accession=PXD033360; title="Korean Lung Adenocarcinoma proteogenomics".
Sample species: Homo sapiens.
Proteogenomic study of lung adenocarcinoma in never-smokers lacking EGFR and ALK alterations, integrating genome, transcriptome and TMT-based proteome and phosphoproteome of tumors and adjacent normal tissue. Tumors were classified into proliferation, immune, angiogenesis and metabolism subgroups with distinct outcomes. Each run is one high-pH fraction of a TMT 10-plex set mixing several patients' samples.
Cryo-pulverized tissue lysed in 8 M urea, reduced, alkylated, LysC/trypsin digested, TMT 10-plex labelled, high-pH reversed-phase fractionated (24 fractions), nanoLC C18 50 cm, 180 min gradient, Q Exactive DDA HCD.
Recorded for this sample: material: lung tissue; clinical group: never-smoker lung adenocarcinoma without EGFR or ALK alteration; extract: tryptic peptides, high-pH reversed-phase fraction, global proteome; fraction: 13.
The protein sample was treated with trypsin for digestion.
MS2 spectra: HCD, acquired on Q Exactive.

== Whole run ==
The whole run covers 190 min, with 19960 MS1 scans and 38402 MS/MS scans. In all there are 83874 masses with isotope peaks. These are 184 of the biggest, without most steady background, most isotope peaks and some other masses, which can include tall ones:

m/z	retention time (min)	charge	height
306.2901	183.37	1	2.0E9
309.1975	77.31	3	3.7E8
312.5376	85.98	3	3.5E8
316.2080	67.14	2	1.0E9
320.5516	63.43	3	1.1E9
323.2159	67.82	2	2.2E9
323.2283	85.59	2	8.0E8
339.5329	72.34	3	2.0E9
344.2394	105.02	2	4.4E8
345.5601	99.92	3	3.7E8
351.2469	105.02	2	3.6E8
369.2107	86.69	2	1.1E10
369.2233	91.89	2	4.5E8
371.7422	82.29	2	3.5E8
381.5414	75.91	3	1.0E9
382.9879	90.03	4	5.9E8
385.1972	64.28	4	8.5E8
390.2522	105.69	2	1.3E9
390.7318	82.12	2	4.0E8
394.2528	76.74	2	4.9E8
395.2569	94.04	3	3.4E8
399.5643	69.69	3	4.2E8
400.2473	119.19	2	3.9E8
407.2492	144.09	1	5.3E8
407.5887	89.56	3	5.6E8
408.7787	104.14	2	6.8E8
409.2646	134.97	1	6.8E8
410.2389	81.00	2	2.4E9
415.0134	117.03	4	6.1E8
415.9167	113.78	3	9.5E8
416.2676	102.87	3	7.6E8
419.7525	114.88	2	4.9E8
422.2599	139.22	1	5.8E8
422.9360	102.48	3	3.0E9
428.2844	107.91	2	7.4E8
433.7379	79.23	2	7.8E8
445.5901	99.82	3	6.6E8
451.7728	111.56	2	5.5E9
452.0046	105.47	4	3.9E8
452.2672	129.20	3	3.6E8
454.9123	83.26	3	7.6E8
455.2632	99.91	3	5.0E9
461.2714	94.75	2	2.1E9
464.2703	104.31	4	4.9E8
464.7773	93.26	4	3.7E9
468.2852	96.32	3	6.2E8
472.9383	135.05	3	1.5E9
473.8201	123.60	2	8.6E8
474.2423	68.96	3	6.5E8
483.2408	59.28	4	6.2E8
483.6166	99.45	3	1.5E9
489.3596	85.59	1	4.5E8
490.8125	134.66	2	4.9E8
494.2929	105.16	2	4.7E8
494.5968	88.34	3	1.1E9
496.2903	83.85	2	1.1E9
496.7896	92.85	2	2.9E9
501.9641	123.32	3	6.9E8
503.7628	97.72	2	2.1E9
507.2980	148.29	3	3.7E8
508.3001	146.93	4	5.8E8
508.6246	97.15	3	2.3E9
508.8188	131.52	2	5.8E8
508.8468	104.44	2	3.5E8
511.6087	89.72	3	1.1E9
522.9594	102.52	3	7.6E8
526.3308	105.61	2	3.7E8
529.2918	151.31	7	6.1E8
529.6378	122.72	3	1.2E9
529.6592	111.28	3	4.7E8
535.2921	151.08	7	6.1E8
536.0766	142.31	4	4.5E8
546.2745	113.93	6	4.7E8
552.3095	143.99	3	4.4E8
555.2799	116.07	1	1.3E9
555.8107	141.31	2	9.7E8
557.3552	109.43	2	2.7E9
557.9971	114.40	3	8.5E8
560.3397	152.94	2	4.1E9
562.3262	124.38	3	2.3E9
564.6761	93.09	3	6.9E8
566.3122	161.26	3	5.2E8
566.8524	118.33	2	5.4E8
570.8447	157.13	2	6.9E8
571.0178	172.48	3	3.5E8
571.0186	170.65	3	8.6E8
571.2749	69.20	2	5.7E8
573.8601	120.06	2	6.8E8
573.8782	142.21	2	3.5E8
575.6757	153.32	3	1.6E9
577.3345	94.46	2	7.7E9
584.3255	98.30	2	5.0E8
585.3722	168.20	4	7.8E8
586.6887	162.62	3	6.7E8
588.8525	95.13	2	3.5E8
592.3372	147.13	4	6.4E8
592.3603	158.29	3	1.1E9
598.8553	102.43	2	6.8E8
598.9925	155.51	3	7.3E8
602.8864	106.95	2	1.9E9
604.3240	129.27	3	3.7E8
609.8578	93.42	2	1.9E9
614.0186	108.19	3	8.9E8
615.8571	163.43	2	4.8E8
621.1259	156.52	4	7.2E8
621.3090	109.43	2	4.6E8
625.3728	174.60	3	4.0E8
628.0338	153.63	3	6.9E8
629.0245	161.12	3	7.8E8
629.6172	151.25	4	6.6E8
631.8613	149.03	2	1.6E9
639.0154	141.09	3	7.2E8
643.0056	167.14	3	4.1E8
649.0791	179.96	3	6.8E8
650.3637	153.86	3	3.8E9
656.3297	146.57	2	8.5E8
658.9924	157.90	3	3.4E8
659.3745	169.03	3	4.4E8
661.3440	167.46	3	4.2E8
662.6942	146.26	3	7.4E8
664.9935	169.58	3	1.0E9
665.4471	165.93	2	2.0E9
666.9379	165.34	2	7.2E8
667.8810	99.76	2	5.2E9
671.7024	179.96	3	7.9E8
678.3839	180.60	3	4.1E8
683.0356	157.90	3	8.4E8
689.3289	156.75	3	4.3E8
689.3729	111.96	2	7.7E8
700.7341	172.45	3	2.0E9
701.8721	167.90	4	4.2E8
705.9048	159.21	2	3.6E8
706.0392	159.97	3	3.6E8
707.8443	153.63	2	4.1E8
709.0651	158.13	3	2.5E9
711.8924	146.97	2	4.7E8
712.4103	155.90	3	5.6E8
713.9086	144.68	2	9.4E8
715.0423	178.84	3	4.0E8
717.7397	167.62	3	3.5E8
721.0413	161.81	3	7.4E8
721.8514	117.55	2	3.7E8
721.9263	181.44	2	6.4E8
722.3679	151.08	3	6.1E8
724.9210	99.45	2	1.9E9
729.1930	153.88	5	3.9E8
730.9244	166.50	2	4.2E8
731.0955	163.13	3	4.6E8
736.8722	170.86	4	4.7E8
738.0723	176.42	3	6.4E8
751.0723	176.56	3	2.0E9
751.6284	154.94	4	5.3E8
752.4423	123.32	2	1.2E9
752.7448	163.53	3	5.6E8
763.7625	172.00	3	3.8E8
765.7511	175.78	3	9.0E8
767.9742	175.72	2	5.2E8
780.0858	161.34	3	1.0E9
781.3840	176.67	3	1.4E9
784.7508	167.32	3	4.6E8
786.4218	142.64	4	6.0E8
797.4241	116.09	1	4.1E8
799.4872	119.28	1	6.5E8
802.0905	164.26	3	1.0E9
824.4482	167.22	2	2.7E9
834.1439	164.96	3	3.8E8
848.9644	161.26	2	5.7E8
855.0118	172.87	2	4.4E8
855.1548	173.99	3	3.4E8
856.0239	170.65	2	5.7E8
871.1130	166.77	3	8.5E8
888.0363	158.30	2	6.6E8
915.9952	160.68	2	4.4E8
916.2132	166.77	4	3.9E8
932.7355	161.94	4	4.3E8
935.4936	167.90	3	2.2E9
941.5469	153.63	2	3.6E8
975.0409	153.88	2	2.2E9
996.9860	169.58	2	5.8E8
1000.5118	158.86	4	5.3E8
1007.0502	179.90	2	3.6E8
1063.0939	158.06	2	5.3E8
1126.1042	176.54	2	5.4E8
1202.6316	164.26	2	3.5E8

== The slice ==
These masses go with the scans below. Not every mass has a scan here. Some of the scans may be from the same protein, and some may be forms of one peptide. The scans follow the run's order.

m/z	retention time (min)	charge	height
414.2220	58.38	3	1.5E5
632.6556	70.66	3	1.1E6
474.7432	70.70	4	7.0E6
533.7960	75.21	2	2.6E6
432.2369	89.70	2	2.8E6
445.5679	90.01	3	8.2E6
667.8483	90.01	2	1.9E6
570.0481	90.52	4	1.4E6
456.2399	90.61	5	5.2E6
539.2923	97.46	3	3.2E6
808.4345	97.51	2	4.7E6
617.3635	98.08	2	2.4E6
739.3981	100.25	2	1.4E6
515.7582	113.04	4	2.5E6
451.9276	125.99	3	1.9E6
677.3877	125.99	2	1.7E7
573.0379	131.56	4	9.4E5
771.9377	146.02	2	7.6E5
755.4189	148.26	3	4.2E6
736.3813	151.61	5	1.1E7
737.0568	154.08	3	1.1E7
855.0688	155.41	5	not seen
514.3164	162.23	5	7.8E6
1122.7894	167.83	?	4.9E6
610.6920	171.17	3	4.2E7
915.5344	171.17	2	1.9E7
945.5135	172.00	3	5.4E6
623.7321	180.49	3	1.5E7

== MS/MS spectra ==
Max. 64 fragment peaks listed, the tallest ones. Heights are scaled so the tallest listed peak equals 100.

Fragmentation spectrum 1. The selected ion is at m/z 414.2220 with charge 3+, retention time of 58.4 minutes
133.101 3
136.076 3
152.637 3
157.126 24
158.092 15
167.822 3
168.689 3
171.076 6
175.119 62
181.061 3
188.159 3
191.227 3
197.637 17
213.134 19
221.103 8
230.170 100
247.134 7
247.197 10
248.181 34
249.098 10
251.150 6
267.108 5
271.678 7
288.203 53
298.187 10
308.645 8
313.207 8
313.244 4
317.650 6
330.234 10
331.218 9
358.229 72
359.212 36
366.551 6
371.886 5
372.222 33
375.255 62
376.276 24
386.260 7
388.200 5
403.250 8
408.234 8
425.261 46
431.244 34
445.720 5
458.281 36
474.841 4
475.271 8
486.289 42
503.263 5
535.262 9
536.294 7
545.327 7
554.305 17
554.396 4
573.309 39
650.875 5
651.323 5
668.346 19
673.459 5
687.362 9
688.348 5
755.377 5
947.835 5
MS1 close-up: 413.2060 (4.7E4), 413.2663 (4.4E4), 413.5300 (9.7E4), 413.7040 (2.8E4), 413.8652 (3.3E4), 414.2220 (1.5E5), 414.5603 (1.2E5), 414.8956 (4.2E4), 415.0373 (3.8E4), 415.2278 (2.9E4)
Peak assignments: 158.09: y1-NH3; 175.12: y1; 213.13: y3++; 230.17: cleaved tag; 249.10: int. EH-H2O; 251.15: int. HL; 267.11: int. EH; 288.20: y2; 330.23: a1; 358.23: b1; 408.23: y3-NH3; 425.26: y3; 486.29: b2; 536.29: y4-H2O; 545.33: a3; 554.31: y4; 651.32: y5-NH3; 668.35: y5; 687.36: b4; 755.38: y6
Potential peptides:
  (+229.16)-QQSNEHLR [fairly high, 90%]
Source protein: Alpha-actinin-4 (ACTN4, O43707)

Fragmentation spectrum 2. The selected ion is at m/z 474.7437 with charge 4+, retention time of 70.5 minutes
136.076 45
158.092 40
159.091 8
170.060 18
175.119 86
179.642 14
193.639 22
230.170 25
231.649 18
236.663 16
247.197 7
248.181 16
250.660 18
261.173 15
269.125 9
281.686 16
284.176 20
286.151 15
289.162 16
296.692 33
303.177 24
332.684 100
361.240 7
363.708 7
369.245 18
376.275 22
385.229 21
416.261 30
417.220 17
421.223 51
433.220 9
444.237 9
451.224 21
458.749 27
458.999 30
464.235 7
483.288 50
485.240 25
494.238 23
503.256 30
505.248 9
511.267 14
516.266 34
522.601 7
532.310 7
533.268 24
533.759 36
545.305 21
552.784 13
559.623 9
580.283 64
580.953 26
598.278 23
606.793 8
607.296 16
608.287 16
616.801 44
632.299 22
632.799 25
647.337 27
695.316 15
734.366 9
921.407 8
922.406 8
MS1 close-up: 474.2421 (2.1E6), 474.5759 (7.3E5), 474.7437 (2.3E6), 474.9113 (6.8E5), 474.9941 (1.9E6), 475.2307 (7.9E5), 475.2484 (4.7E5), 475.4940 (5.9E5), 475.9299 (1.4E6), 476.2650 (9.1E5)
Peak assignments: 136.08: Y immonium; 158.09: y1-NH3; 175.12: y1; 193.64: b1++; 230.17: cleaved tag; 286.15: y2-NH3; 303.18: y2; 332.68: b3++; 416.26: y3; 433.22: b5++; 444.24: y7++; 451.22: b10+++; 464.24: y8-NH3++; 494.24: b11+++; 505.25: b7++; 516.27: y9++; 532.31: b2-NH3; 533.76: b8++; 545.31: y4; 598.28: b9++; 608.29: y11-NH3++; 616.80: y11++; 647.34: b3-NH3; 734.37: b4-NH3
Potential peptides:
  (+229.16)-RYDSNSGGEREIQR [high, 99%]
Source protein: 26S proteasome regulatory subunit 4 (PSMC1, P62191)

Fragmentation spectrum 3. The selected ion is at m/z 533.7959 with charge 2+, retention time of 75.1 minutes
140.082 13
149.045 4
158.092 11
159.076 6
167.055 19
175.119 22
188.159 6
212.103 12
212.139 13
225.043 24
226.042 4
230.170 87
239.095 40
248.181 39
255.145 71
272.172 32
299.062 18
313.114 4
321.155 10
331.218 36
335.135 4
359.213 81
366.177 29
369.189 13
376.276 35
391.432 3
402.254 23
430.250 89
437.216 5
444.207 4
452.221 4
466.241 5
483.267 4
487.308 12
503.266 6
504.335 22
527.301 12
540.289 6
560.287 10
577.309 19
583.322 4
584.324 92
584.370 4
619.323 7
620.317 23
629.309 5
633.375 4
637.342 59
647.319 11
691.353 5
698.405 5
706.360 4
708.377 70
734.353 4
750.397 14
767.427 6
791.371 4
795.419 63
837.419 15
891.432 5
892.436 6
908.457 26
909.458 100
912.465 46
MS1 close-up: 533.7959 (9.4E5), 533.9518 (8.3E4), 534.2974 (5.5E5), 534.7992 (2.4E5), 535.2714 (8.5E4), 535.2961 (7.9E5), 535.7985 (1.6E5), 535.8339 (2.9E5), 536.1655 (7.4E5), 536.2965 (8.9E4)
Peak assignments: 158.09: y1-NH3; 175.12: y1; 212.10: int. PN; 230.17: cleaved tag; 255.15: y2-NH3; 272.17: y2; 331.22: a1; 359.21: b1; 366.18: int. PGPN; 369.19: y3-NH3; 402.25: a2; 430.25: b2; 466.24: y4-NH3; 483.27: y4; 527.30: b3; 540.29: y5; 584.32: b4; 620.32: y6-NH3; 637.34: y6; 691.35: y7-NH3; 708.38: y7; 767.43: a6; 795.42: b6
Potential peptides:
  (+229.16)-EAPGPNPR [high, 99%]
Source protein: MTOR-associated protein MEAK7 (MEAK7, Q6P9B6)

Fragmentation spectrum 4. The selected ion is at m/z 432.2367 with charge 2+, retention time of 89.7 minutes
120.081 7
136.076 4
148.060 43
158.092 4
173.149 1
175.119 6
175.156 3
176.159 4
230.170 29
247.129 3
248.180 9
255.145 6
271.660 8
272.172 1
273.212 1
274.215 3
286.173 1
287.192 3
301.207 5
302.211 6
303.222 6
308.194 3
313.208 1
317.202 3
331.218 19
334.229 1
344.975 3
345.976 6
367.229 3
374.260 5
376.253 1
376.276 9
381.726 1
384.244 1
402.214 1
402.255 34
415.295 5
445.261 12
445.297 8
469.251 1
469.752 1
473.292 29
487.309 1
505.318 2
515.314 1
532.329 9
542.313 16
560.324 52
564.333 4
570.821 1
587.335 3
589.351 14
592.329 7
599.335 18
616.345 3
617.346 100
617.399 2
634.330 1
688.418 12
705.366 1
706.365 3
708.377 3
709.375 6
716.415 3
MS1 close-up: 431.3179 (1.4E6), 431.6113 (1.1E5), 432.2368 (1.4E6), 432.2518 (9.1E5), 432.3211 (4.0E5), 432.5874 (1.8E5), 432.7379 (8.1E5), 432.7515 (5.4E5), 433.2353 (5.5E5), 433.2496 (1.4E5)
Peak assignments: 148.06: y1; 230.17: cleaved tag; 247.13: y2; 303.22: a1; 331.22: b1; 374.26: a2; 384.24: b2-H2O; 402.26: b2; 445.30: a3; 473.29: b3; 532.33: a4; 542.31: b4-H2O; 560.32: b4; 589.35: a5; 599.34: b5-H2O; 617.35: b5; 688.42: a6; 716.42: b6
Potential peptides:
  (+229.16)-TAASGVE [high, 98%]
Source protein: PDZ and LIM domain protein 1 (PDLIM1, O00151)

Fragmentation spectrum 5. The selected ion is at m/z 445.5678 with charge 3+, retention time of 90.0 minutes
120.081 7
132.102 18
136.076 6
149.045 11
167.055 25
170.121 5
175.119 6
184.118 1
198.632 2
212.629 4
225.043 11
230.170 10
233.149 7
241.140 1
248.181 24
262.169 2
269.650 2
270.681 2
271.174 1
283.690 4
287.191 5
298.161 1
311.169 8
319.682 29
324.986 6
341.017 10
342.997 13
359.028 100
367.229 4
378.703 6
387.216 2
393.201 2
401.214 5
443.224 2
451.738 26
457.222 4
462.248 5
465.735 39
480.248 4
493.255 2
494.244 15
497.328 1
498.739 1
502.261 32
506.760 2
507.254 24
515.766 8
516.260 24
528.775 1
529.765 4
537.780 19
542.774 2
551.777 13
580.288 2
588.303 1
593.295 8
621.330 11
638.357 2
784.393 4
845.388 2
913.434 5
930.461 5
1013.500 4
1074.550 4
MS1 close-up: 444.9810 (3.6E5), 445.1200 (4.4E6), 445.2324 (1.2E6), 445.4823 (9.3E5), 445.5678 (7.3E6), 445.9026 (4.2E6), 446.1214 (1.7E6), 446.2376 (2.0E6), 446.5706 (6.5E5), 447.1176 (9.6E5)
Peak assignments: 132.10: y1; 136.08: Y immonium; 184.12: b1++; 230.17: cleaved tag; 233.15: y2; 262.17: b2++; 311.17: b3-NH3++; 319.68: b3++; 367.23: b1; 401.21: b4++; 457.22: b5-NH3++; 465.74: b5++; 507.25: b6-H2O++; 516.26: b6++; 542.77: b7-H2O++; 551.78: b7++; 593.30: b8-H2O++; 621.33: b3-NH3; 638.36: b3; 784.39: b4-NH3; 913.43: b5-NH3; 930.46: b5; 1013.50: b6-H2O
Potential peptides:
  (+229.16)-HRDYETATL [high, 99%]
Source protein: Alpha-actinin-4 (ACTN4, O43707)

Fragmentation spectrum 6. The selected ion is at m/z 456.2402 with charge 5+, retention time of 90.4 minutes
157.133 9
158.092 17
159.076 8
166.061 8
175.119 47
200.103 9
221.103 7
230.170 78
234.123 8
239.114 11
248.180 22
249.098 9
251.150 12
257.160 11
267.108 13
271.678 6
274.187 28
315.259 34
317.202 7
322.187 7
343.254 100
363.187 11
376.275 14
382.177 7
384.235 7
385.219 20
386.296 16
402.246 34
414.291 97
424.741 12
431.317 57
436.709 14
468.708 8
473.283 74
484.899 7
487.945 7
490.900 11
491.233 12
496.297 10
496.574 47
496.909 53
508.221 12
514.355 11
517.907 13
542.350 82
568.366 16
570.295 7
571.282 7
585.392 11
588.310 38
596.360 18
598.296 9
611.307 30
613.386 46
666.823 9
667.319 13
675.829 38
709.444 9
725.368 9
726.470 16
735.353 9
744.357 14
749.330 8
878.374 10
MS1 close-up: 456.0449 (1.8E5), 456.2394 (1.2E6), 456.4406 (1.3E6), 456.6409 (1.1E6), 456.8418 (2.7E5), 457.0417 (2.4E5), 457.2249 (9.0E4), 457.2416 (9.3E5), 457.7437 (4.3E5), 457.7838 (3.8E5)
Peak assignments: 158.09: y1-NH3; 175.12: y1; 200.10: int. AQ; 230.17: cleaved tag; 239.11: int. HE-CO; 249.10: int. HE-H2O; 251.15: int. LH; 257.16: y2-NH3; 267.11: int. HE; 274.19: y2; 315.26: a1; 322.19: int. ALH; 343.25: b1; 363.19: y6++; 384.24: y3-H2O; 385.22: y3-NH3; 386.30: a2; 402.25: y3; 414.29: b2; 473.28: y4; 514.36: a3; 517.91: y12+++; 542.35: b3; 570.30: y5-H2O; 571.28: y5-NH3; 585.39: a4; 588.31: y5; 596.36: b4-NH3; 613.39: b4; 709.44: b5-NH3; 725.37: y6; 726.47: b5
Potential peptides:
  (+229.16)-LAQALHEM(+15.99)REQHDAQVR [high, 99%]
Source protein: Lamin-B1 (LMNB1, P20700)

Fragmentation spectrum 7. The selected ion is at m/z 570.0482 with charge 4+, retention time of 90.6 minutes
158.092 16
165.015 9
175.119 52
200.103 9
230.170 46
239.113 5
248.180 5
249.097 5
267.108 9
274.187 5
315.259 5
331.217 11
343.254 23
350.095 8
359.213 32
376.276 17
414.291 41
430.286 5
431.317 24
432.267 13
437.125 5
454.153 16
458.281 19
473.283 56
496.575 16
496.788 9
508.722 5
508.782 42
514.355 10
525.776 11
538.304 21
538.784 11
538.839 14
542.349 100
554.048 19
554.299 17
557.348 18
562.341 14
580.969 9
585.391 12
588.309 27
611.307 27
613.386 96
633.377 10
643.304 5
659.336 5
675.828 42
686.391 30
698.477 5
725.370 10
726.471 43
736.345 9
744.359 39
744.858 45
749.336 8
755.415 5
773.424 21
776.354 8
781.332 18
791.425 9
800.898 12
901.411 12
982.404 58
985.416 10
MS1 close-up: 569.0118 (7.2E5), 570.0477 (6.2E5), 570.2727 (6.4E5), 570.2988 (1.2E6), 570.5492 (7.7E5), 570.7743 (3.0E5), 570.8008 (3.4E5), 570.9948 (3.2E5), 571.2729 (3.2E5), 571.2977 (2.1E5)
Same neutral mass as scan 6, at another charge and at about the same time. Recurring here: scan 6's b3, b4, b5, y1, y2, y4, y5 and y6.
Peak assignments: 158.09: y1-NH3; 175.12: y1; 230.17: cleaved tag; 274.19: y2; 315.26: a1; 343.25: b1; 414.29: b2; 432.27: b6++; 473.28: y4; 496.79: b7++; 514.36: a3; 542.35: b3; 554.05: prec-CH4SO++++; 554.30: prec-CH4SO++++ isotope; 585.39: a4; 588.31: y5; 611.31: y10-CH4SO++; 613.39: b4; 643.30: y10++; 698.48: a5; 725.37: y6; 726.47: b5; 744.36: y12-CH4SO++; 744.86: y12-CH4SO++ isotope; 776.35: y12++
Potential peptides:
  (+229.16)-LAQALHEM(+15.99)REQHDAQVR [high, 99%]
Source protein: Lamin-B1 (LMNB1, P20700)

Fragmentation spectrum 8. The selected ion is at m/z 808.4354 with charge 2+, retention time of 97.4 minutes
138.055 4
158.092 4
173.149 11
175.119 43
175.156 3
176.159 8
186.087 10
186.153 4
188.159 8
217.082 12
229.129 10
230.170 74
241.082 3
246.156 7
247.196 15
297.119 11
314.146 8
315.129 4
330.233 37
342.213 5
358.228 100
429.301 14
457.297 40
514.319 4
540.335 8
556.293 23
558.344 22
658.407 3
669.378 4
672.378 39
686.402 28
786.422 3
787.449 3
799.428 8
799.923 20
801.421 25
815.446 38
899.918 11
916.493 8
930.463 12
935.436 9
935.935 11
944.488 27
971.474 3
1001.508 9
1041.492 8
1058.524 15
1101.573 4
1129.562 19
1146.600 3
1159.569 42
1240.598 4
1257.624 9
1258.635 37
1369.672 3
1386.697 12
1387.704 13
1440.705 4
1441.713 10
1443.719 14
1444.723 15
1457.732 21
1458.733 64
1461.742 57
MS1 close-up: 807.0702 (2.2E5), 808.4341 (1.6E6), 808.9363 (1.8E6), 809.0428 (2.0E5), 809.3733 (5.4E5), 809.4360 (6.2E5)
Peak assignments: 158.09: y1-NH3; 175.12: y1; 186.09: int. GQ; 229.13: y2-NH3; 230.17: cleaved tag; 246.16: y2; 297.12: int. EGQ-H2O; 314.15: int. GQQ; 315.13: int. EGQ; 330.23: a1; 342.21: y3-NH3; 358.23: b1; 429.30: a2; 457.30: b2; 540.34: b3-H2O; 558.34: b3; 658.41: a4; 669.38: b4-NH3; 672.38: y6; 686.40: b4; 787.45: a5; 799.43: prec-H2O++; 799.92: prec-NH3++; 801.42: y7; 815.45: b5; 916.49: a6; 930.46: y8; 944.49: b6; 1001.51: b7; 1041.49: y9-NH3; 1058.52: y9; 1101.57: a8; 1129.56: b8; 1159.57: y10; 1240.60: b9-NH3; 1257.62: b9; 1258.64: y11
Potential peptides:
  (+229.16)-QVTQEEGQQLAR [high, 99%]
Source protein: Ras-related protein R-Ras2 (RRAS2, P62070)

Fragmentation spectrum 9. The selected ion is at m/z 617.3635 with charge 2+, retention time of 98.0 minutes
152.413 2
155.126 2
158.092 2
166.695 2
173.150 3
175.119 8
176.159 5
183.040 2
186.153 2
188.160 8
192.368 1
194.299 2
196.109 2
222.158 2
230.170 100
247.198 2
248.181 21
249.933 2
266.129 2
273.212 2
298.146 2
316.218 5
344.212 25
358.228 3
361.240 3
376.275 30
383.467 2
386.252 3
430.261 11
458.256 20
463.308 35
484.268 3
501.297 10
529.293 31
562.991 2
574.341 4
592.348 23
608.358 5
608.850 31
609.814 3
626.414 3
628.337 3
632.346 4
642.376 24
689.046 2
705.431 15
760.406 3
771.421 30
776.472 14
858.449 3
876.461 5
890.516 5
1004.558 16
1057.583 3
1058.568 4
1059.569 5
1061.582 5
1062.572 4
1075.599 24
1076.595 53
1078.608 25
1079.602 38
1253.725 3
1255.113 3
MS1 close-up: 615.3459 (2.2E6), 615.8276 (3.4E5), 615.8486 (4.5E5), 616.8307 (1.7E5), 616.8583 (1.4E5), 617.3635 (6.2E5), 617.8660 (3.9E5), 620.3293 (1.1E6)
Peak assignments: 230.17: cleaved tag; 316.22: a1; 344.21: b1; 376.28: y1; 430.26: a2; 458.26: b2; 463.31: y2; 501.30: a3; 529.29: b3; 574.34: y3-H2O; 592.35: y3; 608.36: prec-H2O++; 608.85: prec-NH3++; 642.38: b4; 705.43: y4; 771.42: b5; 776.47: y5; 858.45: b6; 890.52: y6
Potential peptides:
  (+229.16)-NNALESK(+229.16) [high, 99%]
Source protein: PDZ and LIM domain protein 1 (PDLIM1, O00151)

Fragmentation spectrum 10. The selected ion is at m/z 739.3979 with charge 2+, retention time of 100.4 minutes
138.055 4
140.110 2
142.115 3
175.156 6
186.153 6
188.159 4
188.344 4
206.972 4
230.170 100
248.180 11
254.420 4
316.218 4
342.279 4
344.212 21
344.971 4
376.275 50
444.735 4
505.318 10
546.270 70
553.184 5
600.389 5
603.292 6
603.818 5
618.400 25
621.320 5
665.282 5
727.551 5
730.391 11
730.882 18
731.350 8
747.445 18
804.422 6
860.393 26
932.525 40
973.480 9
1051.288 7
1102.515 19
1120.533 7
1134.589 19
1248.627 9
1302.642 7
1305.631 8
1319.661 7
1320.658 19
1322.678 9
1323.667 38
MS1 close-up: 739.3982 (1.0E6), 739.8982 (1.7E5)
Peak assignments: 230.17: cleaved tag; 316.22: a1; 344.21: b1; 376.28: y1; 505.32: y2; 546.27: b3; 600.39: y3-H2O; 603.29: b4; 618.40: y3; 730.39: prec-H2O++; 730.88: prec-NH3++; 731.35: b5; 747.45: y4; 860.39: b6; 932.53: y6; 973.48: b7; 1102.52: b8; 1134.59: y8
Potential peptides:
  (+229.16)-NSN(+0.98)GQELEK(+229.16) [high, 99%]
Source protein: E3 ubiquitin-protein ligase HUWE1 (HUWE1, Q7Z6Z7)

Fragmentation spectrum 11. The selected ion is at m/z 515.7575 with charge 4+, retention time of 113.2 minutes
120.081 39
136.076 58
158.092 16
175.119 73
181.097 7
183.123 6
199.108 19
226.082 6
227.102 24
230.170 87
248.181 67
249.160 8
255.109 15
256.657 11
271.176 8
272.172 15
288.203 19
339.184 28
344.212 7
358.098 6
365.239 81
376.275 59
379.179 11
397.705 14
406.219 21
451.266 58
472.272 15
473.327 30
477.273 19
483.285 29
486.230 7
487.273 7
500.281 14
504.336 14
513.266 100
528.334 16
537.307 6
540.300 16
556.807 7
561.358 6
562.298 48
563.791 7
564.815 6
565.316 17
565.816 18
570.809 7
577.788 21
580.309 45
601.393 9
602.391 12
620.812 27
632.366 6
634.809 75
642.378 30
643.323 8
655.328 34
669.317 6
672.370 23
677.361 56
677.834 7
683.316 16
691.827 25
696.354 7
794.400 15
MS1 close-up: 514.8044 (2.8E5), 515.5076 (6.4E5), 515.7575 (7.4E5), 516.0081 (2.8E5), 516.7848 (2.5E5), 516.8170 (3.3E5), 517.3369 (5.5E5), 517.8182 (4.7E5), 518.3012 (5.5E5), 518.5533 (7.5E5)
Peak assignments: 120.08: F immonium; 136.08: Y immonium; 158.09: y1-NH3; 175.12: y1; 199.11: int. PE-CO; 227.10: int. PE; 230.17: cleaved tag; 271.18: y2-NH3; 288.20: y2; 339.18: y5++; 365.24: a1; 397.71: b4-NH3++; 406.22: b4++; 451.27: y3; 486.23: int. DRVD; 513.27: b6++; 540.30: b2; 562.30: y4-H2O; 577.79: b7++; 580.31: y4; 634.81: b8++; 655.33: b3; 677.36: y5; 683.32: b9-NH3++; 691.83: b9++; 794.40: b4-NH3
Potential peptides:
  (+229.16)-YFDRVDENNPEYLR as its M+1 isotope [high, 99%]
Source protein: Alpha-adducin (ADD1, P35611)

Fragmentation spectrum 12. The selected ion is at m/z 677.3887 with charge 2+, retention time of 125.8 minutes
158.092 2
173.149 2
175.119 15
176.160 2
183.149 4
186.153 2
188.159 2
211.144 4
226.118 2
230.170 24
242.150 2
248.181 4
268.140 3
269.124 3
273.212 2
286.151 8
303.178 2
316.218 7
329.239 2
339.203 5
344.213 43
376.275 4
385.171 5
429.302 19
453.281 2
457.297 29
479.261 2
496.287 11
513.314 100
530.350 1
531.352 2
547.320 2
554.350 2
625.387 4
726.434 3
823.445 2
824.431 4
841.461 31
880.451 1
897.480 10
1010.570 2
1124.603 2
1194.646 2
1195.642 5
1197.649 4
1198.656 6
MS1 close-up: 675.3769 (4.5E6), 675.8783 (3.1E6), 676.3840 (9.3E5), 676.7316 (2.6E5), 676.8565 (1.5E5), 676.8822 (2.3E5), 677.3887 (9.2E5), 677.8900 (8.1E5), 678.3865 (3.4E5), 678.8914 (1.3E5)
Peak assignments: 158.09: y1-NH3; 175.12: y1; 183.15: int. LP-CO; 211.14: int. LP; 230.17: cleaved tag; 242.15: int. LQ; 286.15: y2-NH3; 303.18: y2; 316.22: a1; 339.20: int. PLQ; 344.21: b1; 385.17: int. PATD; 429.30: a2; 457.30: b2; 496.29: y4-NH3; 513.31: y4; 554.35: b3; 625.39: b4; 726.43: b5; 823.45: b6-H2O; 824.43: b6-NH3; 841.46: b6; 880.45: y8-NH3; 897.48: y8; 1010.57: y9
Potential peptides:
  (+229.16)-NLPATDPLQR [high, 99%]
Source protein: Extracellular matrix protein 1 (ECM1, Q16610)

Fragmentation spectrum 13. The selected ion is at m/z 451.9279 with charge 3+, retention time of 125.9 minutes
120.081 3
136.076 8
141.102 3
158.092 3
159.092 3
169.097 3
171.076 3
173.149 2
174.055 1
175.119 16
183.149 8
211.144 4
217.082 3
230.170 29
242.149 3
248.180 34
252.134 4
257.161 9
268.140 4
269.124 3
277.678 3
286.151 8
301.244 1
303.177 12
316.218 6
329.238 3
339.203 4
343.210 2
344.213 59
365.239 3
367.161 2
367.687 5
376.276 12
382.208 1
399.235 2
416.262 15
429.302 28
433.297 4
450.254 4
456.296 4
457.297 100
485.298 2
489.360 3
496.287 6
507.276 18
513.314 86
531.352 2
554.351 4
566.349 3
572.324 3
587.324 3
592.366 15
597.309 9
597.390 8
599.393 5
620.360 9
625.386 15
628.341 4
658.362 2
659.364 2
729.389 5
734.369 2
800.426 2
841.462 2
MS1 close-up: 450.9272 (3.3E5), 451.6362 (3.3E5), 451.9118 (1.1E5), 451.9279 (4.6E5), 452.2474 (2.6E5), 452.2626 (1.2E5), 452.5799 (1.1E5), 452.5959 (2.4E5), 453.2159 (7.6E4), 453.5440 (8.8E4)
Same neutral mass as scan 12, at another charge and at about the same time. The peaks in common include that scan's b1, b2, b3, b4, b6, y1, y2 and y4.
Peak assignments: 141.10: int. PA-CO; 158.09: y1-NH3; 169.10: int. PA; 175.12: y1; 183.15: int. LP-CO; 211.14: int. LP; 217.08: int. TD; 230.17: cleaved tag; 242.15: int. LQ; 257.16: y4++; 286.15: y2-NH3; 303.18: y2; 316.22: a1; 339.20: int. PLQ; 344.21: b1; 399.24: y3-NH3; 416.26: y3; 429.30: a2; 457.30: b2; 496.29: y4-NH3; 513.31: y4; 554.35: b3; 597.39: a4; 625.39: b4; 628.34: y5; 729.39: y6; 800.43: y7; 841.46: b6
Potential peptides:
  (+229.16)-NLPATDPLQR [high, 99%]
Source protein: Extracellular matrix protein 1 (ECM1, Q16610)

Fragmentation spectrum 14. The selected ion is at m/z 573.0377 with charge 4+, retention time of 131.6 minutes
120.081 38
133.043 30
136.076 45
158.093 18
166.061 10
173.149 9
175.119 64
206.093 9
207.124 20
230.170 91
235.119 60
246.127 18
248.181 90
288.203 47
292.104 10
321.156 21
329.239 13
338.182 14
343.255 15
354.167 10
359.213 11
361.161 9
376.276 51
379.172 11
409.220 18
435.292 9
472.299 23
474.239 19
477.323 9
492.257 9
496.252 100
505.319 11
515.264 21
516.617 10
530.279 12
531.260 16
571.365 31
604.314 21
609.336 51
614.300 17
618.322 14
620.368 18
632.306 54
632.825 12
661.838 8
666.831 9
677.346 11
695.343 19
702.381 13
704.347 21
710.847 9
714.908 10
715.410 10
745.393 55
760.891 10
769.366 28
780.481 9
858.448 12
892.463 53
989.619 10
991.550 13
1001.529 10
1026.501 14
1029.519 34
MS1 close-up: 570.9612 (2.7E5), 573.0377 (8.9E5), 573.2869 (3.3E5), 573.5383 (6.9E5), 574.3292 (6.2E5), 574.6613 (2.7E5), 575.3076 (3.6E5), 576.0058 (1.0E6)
Peak assignments: 120.08: F immonium; 133.04: C(cam) immonium; 136.08: Y immonium; 158.09: y1-NH3; 175.12: y1; 207.12: int. HP-CO; 230.17: cleaved tag; 235.12: int. HP; 321.16: y2-NH3; 338.18: y2; 359.21: b1; 379.17: int. PHSG; 409.22: y3; 474.24: b2; 492.26: int. PHSGL; 496.25: y4; 515.26: b7++; 531.26: b3; 604.31: a4; 609.34: y5; 614.30: b4-H2O; 632.31: b4; 666.83: b10-H2O++; 695.34: b11-H2O++; 704.35: b11++; 745.39: b5; 760.89: b12++; 769.37: y6; 892.46: b6; 1001.53: a7; 1026.50: y9; 1029.52: b7
Potential peptides:
  (+229.16)-EDGTIFHPHSGLC(+57.02)LSAYR [high, 99%]
Source protein: Polypeptide N-acetylgalactosaminyltransferase 4 (GALNT4, Q8N4A0)

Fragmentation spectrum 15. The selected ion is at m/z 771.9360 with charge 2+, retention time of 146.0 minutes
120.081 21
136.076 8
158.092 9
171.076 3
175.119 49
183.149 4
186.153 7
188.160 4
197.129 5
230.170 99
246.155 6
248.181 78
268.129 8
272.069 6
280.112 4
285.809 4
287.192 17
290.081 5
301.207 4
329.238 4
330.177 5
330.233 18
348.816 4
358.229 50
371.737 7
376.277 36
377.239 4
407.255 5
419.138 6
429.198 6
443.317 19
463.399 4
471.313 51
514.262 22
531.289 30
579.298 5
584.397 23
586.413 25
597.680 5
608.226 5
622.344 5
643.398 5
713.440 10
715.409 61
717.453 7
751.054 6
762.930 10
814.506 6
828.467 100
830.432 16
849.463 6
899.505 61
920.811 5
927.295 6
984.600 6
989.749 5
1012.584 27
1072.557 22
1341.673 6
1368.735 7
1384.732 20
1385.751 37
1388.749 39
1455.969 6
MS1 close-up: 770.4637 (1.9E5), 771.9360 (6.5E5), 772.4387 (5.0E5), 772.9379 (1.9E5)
Peak assignments: 158.09: y1-NH3; 175.12: y1; 230.17: cleaved tag; 246.16: y2; 287.19: b1; 330.18: y3-NH3; 330.23: a2; 358.23: b2; 429.20: int. LEDA; 443.32: a3; 471.31: b3; 514.26: y5-NH3; 531.29: y5; 584.40: b4; 713.44: b5; 715.41: y7; 762.93: prec-H2O++; 828.47: b6; 830.43: y8; 899.51: b7; 1012.58: b8; 1072.56: y10
Potential peptides:
  (+229.16)-GAILEDAIPSTAR [high, 99%]
Source protein: Signal-induced proliferation-associated 1-like protein 2 (SIPA1L2, Q9P2F8)

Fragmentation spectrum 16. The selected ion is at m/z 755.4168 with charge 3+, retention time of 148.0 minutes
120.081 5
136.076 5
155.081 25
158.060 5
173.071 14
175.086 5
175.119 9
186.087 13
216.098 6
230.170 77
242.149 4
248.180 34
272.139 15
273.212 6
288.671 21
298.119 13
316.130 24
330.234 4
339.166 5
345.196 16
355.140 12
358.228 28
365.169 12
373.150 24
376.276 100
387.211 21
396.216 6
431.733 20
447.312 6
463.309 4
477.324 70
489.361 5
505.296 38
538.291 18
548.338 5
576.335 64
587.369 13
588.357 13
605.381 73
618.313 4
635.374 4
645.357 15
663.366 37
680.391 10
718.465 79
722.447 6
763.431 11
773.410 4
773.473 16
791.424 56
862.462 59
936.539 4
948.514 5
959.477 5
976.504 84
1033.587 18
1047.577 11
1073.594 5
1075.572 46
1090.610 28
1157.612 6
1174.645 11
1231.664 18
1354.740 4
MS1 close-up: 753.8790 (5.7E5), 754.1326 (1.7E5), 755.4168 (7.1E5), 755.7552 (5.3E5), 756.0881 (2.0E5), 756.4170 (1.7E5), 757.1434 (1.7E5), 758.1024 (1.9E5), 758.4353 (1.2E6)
Peak assignments: 120.08: F immonium; 155.08: int. GP; 186.09: int. AN; 216.10: int. SQ; 230.17: cleaved tag; 242.15: int. IQ; 316.13: int. PW(+31.99); 330.23: a1; 358.23: b1; 373.15: int. GPW(+31.99); 376.28: y1; 477.32: y2; 505.30: b2; 548.34: a3; 576.34: b3; 587.37: y3-H2O; 588.36: y3-NH3; 605.38: y3; 635.37: a4; 645.36: b4-H2O; 663.37: b4; 718.47: y4; 763.43: a5; 773.41: b5-H2O; 791.42: b5; 862.46: b6; 936.54: y5; 948.51: a7; 959.48: b7-NH3; 976.50: b7; 1033.59: y6; 1047.58: a8; 1075.57: b8; 1090.61: y7; 1157.61: b9-NH3; 1174.65: b9; 1231.66: b10
Potential peptides:
  (+229.16)-QFASQANVVGPW(+31.99)IQTK(+229.16) [fairly high, 90%]
Source protein: Alpha-actinin-4 (ACTN4, O43707)

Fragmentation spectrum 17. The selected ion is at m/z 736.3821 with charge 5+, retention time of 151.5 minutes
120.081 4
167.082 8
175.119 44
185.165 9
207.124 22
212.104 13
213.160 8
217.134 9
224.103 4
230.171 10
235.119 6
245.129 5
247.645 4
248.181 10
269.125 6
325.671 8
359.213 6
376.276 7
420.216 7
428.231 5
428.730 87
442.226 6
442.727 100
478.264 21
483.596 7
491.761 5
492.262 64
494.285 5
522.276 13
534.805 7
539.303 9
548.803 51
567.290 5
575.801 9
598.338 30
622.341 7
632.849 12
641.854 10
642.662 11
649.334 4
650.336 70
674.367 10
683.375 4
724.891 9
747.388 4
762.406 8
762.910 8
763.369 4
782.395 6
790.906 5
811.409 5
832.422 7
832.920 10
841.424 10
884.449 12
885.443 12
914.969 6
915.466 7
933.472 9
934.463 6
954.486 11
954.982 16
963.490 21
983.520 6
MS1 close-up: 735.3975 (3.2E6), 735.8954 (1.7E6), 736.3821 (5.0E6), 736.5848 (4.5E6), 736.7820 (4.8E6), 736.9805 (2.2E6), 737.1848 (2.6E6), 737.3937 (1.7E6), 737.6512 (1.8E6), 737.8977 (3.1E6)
Peak assignments: 120.08: F immonium; 175.12: y1; 185.17: int. VI-CO; 207.12: int. PH-CO; 212.10: int. PN; 213.16: int. VI; 217.13: int. PF-CO; 230.17: cleaved tag; 235.12: int. PH; 245.13: int. PF; 247.65: y3++; 269.13: int. GPN; 359.21: b1; 442.73: b5++; 492.26: b6++; 494.29: y3; 522.28: b2; 548.80: b7++; 567.29: y8-NH3++; 575.80: y8++; 598.34: b8++; 622.34: a3; 632.85: b9-H2O++; 641.85: b9++; 642.66: y15+++; 650.34: b3; 683.38: b10-H2O++; 747.39: b4; 762.41: b12-H2O++; 762.91: b12-H2O++ isotope; 782.40: y12-NH3++; 790.91: y12++; 832.42: y13-H2O++; 832.92: y13-NH3++; 841.42: y13++; 884.45: b5; 914.97: y14++; 915.47: y14++ isotope; 954.49: y15-H2O++; 954.98: y15-NH3++; 963.49: y15++; 983.52: b6
Potential peptides:
  (+229.16)-EYQPHVIVSTTGPNPFTTLTDRELEEYRR [high, 99%]
Source protein: Alpha-adducin (ADD1, P35611)

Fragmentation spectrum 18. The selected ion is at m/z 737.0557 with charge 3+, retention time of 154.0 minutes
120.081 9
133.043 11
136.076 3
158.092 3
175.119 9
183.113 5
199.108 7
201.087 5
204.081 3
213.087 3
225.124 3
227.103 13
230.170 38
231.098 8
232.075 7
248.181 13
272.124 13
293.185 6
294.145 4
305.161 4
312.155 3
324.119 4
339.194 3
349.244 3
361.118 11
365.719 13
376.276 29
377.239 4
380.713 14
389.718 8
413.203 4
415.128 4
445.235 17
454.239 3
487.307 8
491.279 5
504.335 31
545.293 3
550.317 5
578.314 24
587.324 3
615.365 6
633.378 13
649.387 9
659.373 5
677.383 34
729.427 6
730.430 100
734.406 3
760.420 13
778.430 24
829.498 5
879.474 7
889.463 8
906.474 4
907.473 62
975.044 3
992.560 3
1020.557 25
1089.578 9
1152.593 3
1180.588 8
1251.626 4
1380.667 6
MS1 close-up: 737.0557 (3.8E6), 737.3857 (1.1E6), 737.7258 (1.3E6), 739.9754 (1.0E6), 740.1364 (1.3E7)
Peak assignments: 120.08: F immonium; 133.04: C(cam) immonium; 199.11: int. PE-CO; 201.09: int. AE; 204.08: int. C(+57.02)A-CO; 213.09: int. TE-H2O; 227.10: int. PE; 230.17: cleaved tag; 231.10: int. TE; 232.08: int. C(+57.02)A; 349.24: a1; 361.12: int. C(+57.02)AE; 365.72: y4++; 376.28: y1; 377.24: b1; 487.31: y2-NH3; 491.28: b2; 504.34: y2; 550.32: a3; 578.31: b3; 615.37: y3-H2O; 633.38: y3; 649.39: a4; 659.37: b4-H2O; 677.38: b4; 730.43: y4; 760.42: b5-H2O; 778.43: b5; 829.50: y5; 879.47: a6; 889.46: b6-H2O; 907.47: b6; 992.56: a7; 1020.56: b7; 1152.59: a8; 1180.59: b8; 1251.63: b9; 1380.67: b10
Potential peptides:
  (+229.16)-FNSVTELC(+57.02)AEVPEQK(+229.16) [high, 99%]
Source protein: Polypeptide N-acetylgalactosaminyltransferase 4 (GALNT4, Q8N4A0)

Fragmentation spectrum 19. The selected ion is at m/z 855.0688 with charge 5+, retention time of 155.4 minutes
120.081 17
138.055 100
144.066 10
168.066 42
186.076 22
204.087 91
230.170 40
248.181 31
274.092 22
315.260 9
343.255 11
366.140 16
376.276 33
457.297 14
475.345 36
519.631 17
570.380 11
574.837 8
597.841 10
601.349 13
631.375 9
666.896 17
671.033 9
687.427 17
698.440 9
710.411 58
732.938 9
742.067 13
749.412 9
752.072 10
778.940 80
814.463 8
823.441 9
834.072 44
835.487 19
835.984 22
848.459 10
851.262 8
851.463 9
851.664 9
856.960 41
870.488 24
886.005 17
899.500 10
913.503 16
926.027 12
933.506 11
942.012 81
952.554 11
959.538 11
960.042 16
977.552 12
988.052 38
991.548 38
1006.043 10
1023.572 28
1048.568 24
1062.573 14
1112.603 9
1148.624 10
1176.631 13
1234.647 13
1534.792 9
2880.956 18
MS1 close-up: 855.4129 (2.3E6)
Peak assignments: 120.08: F immonium; 230.17: cleaved tag; 315.26: a1; 343.26: b1; 376.28: y1; 457.30: b2; 475.35: y2; 519.63: y12+++; 570.38: b3; 574.84: y8++; 631.38: y9++; 666.90: y10++; 687.43: y4; 698.44: b4; 710.41: y11++; 749.41: b12++; 778.94: y12++; 835.49: y13++; 835.98: y13++ isotope; 851.26: prec-NH3^5; 851.46: prec-NH3^5 isotope; 851.66: prec-NH3^5 2nd isotope; 856.96: b14++; 870.49: b6; 886.01: y14++; 913.50: b15++; 933.51: b16-NH3++; 942.01: b16++; 959.54: y15++; 960.04: y15++ isotope; 988.05: y16++; 991.55: b17++; 1023.57: y17++; 1048.57: b18++; 1112.60: b19++; 1176.63: b21++
Potential peptides:
  (+229.16)-INLQGDIVDRGSTNLGVNQAGFTLHSAIYAARPDVK(+229.16) as its M+2 isotope [high, 99%]
Source protein: Alpha-adducin (ADD1, P35611)

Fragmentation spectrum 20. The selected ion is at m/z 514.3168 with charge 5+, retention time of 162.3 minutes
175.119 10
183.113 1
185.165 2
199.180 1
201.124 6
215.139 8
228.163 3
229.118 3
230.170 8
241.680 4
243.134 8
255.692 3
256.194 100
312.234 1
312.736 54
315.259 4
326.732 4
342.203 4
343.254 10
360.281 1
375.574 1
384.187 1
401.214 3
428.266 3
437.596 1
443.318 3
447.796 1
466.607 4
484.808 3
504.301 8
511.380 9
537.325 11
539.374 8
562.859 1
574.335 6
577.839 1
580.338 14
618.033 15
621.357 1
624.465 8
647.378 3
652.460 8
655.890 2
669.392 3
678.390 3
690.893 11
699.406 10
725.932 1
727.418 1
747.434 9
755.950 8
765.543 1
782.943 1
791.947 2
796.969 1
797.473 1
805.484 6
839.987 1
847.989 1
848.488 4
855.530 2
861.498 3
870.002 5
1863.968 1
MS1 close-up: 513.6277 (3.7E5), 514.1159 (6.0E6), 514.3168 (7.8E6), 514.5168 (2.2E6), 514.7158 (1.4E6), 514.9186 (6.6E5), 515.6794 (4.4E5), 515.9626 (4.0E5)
Peak assignments: 175.12: y1; 230.17: cleaved tag; 315.26: a1; 342.20: int. LEV; 343.25: b1; 375.57: y7+++; 384.19: y3-NH3; 401.21: y3; 428.27: y5++; 437.60: y9+++; 466.61: y10+++; 484.81: y6++; 504.30: y11+++; 537.33: y12+++; 539.37: b3-CH4SO; 562.86: y7++; 580.34: y13+++; 618.03: y14+++; 647.38: y9-NH3++; 652.46: b4-CH4SO; 655.89: y9++; 690.89: y10-NH3++; 699.41: y10++; 747.43: y11-NH3++; 755.95: y11++; 765.54: b5-CH4SO; 796.97: y12-NH3++; 797.47: y12-NH3++ isotope; 805.48: y12++; 855.53: y5; 861.50: y13-NH3++; 870.00: y13++
Potential peptides:
  (+229.16)-LM(+15.99)LLLEVISGERLPK(+229.16)PER [fairly high, 90%]
Source protein: Alpha-actinin-4 (ACTN4, O43707)

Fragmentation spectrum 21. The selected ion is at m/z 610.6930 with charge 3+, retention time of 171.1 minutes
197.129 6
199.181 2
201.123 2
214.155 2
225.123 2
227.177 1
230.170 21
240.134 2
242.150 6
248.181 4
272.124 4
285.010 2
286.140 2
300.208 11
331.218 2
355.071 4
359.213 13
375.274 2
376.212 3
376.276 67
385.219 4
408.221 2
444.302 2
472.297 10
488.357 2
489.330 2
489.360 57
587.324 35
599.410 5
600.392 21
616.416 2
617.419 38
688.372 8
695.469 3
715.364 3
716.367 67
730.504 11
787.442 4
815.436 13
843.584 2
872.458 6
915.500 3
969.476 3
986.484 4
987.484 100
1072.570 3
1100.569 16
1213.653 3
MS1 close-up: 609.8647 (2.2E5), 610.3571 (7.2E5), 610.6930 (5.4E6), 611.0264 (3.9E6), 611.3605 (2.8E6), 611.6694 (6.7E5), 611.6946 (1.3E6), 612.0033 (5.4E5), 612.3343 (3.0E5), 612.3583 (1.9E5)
Peak assignments: 199.18: int. LL-CO; 214.16: int. LQ-CO; 227.18: int. LL; 230.17: cleaved tag; 242.15: int. LQ; 272.12: int. VGD; 286.14: int. EVG; 331.22: a1; 359.21: b1; 376.28: y1; 444.30: a2; 472.30: b2; 489.36: y2; 587.32: b3; 599.41: y3-H2O; 600.39: y3-NH3; 617.42: y3; 688.37: a4; 716.37: b4; 730.50: y4; 787.44: a5; 815.44: b5; 843.58: y5; 872.46: b6; 969.48: b7-H2O; 987.48: b7; 1072.57: a8; 1100.57: b8; 1213.65: b9
Potential peptides:
  (+229.16)-EIDEVGDLLQLK(+229.16) [high, 99%]
Source protein: Serine palmitoyltransferase 2 (SPTLC2, O15270)

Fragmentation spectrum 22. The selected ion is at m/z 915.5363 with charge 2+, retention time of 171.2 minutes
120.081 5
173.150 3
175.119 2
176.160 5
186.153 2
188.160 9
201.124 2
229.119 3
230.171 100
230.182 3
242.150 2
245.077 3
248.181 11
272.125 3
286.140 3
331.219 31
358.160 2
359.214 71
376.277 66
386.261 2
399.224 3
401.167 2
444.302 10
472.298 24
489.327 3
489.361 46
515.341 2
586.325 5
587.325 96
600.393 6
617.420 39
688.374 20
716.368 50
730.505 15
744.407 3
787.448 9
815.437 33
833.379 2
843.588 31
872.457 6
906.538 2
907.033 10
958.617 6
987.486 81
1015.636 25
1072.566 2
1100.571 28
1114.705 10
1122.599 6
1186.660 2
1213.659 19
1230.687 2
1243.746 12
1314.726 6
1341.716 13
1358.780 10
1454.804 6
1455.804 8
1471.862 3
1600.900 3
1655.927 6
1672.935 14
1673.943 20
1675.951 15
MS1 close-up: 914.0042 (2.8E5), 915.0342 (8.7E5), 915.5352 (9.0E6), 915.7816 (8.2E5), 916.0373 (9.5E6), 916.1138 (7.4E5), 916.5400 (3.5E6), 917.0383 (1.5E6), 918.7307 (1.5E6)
Same neutral mass as scan 21, in a different charge state and at about the same time. The peaks in common include scan 21's b7, b8, b9, y1, y2, y3, y4 and y5.
Peak assignments: 201.12: int. ID-CO; 229.12: int. ID; 230.17: cleaved tag; 242.15: int. LQ; 245.08: int. DE; 272.13: int. VGD; 286.14: int. EVG; 331.22: a1; 358.16: int. IDE; 359.21: b1; 376.28: y1; 399.22: int. GDLL; 401.17: int. DEVG; 444.30: a2; 472.30: b2; 489.36: y2; 587.33: b3; 600.39: y3-NH3; 617.42: y3; 688.37: a4; 716.37: b4; 730.51: y4; 815.44: b5; 843.59: y5; 872.46: b6; 906.54: prec-H2O++; 958.62: y6; 987.49: b7; 1015.64: y7; 1100.57: b8; 1114.71: y8; 1213.66: b9; 1243.75: y9; 1341.72: b10; 1358.78: y10; 1454.80: b11; 1455.80: b11 isotope; 1471.86: y11
Potential peptides:
  (+229.16)-EIDEVGDLLQLK(+229.16) [high, 99%]
Source protein: Serine palmitoyltransferase 2 (SPTLC2, O15270)

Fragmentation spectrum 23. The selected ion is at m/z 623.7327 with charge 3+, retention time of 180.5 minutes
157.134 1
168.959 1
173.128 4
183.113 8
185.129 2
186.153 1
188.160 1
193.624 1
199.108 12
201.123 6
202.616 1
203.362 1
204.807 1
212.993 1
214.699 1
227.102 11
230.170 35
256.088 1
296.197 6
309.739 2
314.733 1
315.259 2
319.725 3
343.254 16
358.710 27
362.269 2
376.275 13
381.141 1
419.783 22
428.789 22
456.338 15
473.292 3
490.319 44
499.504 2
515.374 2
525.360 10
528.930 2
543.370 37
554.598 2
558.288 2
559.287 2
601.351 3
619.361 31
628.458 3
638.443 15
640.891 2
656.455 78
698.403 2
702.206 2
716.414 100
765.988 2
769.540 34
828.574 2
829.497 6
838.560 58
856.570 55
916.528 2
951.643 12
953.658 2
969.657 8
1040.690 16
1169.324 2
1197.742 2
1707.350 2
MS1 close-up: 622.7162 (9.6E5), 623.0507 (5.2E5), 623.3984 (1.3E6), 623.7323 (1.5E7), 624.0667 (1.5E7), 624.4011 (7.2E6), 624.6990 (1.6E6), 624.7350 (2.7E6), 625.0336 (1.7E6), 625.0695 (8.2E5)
Peak assignments: 157.13: int. IA-CO; 173.13: int. LS-CO; 183.11: int. LS-H2O; 185.13: int. IA; 199.11: int. PE-CO; 201.12: int. LS; 227.10: int. PE; 230.17: cleaved tag; 315.26: a1; 343.25: b1; 358.71: y4++; 376.28: y1; 456.34: b2; 473.29: y2-NH3; 490.32: y2; 515.37: a3; 525.36: b3-H2O; 543.37: b3; 601.35: y3-H2O; 619.36: y3; 628.46: a4; 638.44: b4-H2O; 656.46: b4; 698.40: y4-H2O; 716.41: y4; 769.54: b5; 828.57: a6; 829.50: y5; 838.56: b6-H2O; 856.57: b6; 951.64: b7-H2O; 969.66: b7; 1040.69: b8
Potential peptides:
  (+229.16)-LLSLISIALPENK(+229.16) [high, 99%]
Source protein: E3 ubiquitin-protein ligase HUWE1 (HUWE1, Q7Z6Z7)

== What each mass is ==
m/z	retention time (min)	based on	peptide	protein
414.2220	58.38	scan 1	(+229.16)-QQSNEHLR	ACTN4
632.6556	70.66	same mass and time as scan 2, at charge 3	(+229.16)-RYDSNSGGEREIQR	PSMC1
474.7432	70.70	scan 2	(+229.16)-RYDSNSGGEREIQR	PSMC1
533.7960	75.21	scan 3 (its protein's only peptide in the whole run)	(+229.16)-EAPGPNPR	MEAK7 (rests on one peptide)
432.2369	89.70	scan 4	(+229.16)-TAASGVE	PDLIM1
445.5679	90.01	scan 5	(+229.16)-HRDYETATL	ACTN4
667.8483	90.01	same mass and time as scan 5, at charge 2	(+229.16)-HRDYETATL	ACTN4
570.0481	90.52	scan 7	(+229.16)-LAQALHEM(+15.99)REQHDAQVR	LMNB1
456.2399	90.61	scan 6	(+229.16)-LAQALHEM(+15.99)REQHDAQVR	LMNB1
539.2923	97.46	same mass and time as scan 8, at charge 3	(+229.16)-QVTQEEGQQLAR	RRAS2
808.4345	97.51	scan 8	(+229.16)-QVTQEEGQQLAR	RRAS2
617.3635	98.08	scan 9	(+229.16)-NNALESK(+229.16)	PDLIM1
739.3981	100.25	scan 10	(+229.16)-NSN(+0.98)GQELEK(+229.16)	HUWE1
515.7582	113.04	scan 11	(+229.16)-YFDRVDENNPEYLR as its M+1 isotope	ADD1
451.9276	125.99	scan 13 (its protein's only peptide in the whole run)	(+229.16)-NLPATDPLQR	ECM1 (rests on one peptide)
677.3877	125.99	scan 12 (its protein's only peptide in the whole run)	(+229.16)-NLPATDPLQR	ECM1 (rests on one peptide)
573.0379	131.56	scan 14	(+229.16)-EDGTIFHPHSGLC(+57.02)LSAYR	GALNT4
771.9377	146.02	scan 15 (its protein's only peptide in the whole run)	(+229.16)-GAILEDAIPSTAR	SIPA1L2 (rests on one peptide)
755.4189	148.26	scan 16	(+229.16)-QFASQANVVGPW(+31.99)IQTK(+229.16)	ACTN4
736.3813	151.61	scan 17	(+229.16)-EYQPHVIVSTTGPNPFTTLTDRELEEYRR	ADD1
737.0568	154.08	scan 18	(+229.16)-FNSVTELC(+57.02)AEVPEQK(+229.16)	GALNT4
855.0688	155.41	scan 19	(+229.16)-INLQGDIVDRGSTNLGVNQAGFTLHSAIYAARPDVK(+229.16) as its M+2 isotope	ADD1
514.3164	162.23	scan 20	(+229.16)-LM(+15.99)LLLEVISGERLPK(+229.16)PER	ACTN4
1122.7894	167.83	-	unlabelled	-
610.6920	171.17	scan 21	(+229.16)-EIDEVGDLLQLK(+229.16)	SPTLC2
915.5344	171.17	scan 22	(+229.16)-EIDEVGDLLQLK(+229.16)	SPTLC2
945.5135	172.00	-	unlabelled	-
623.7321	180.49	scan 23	(+229.16)-LLSLISIALPENK(+229.16)	HUWE1

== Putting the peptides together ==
- Scans 1, 5, 16 and 20: 4 peptides of Alpha-actinin-4 (ACTN4, O43707). These scans cover residues 84-101, 438-446, 644-651 and 653-668 of its 911 residues.
- Scans 4 and 9: 2 peptides of PDZ and LIM domain protein 1 (PDLIM1, O00151). These scans cover residues 160-173 of its 329 residues.
- Scans 10 and 23: 2 peptides of E3 ubiquitin-protein ligase HUWE1 (HUWE1, Q7Z6Z7). These scans cover residues 1694-1702 and 3456-3468 of its 4374 residues.
- Scans 11, 17 and 19: 3 peptides of Alpha-adducin (ADD1, P35611). These scans cover residues 24-37, 200-235 and 549-577 of its 737 residues.
- Scans 14 and 18: 2 peptides of Polypeptide N-acetylgalactosaminyltransferase 4 (GALNT4, Q8N4A0). These scans cover residues 496-510 and 535-552 of its 578 residues.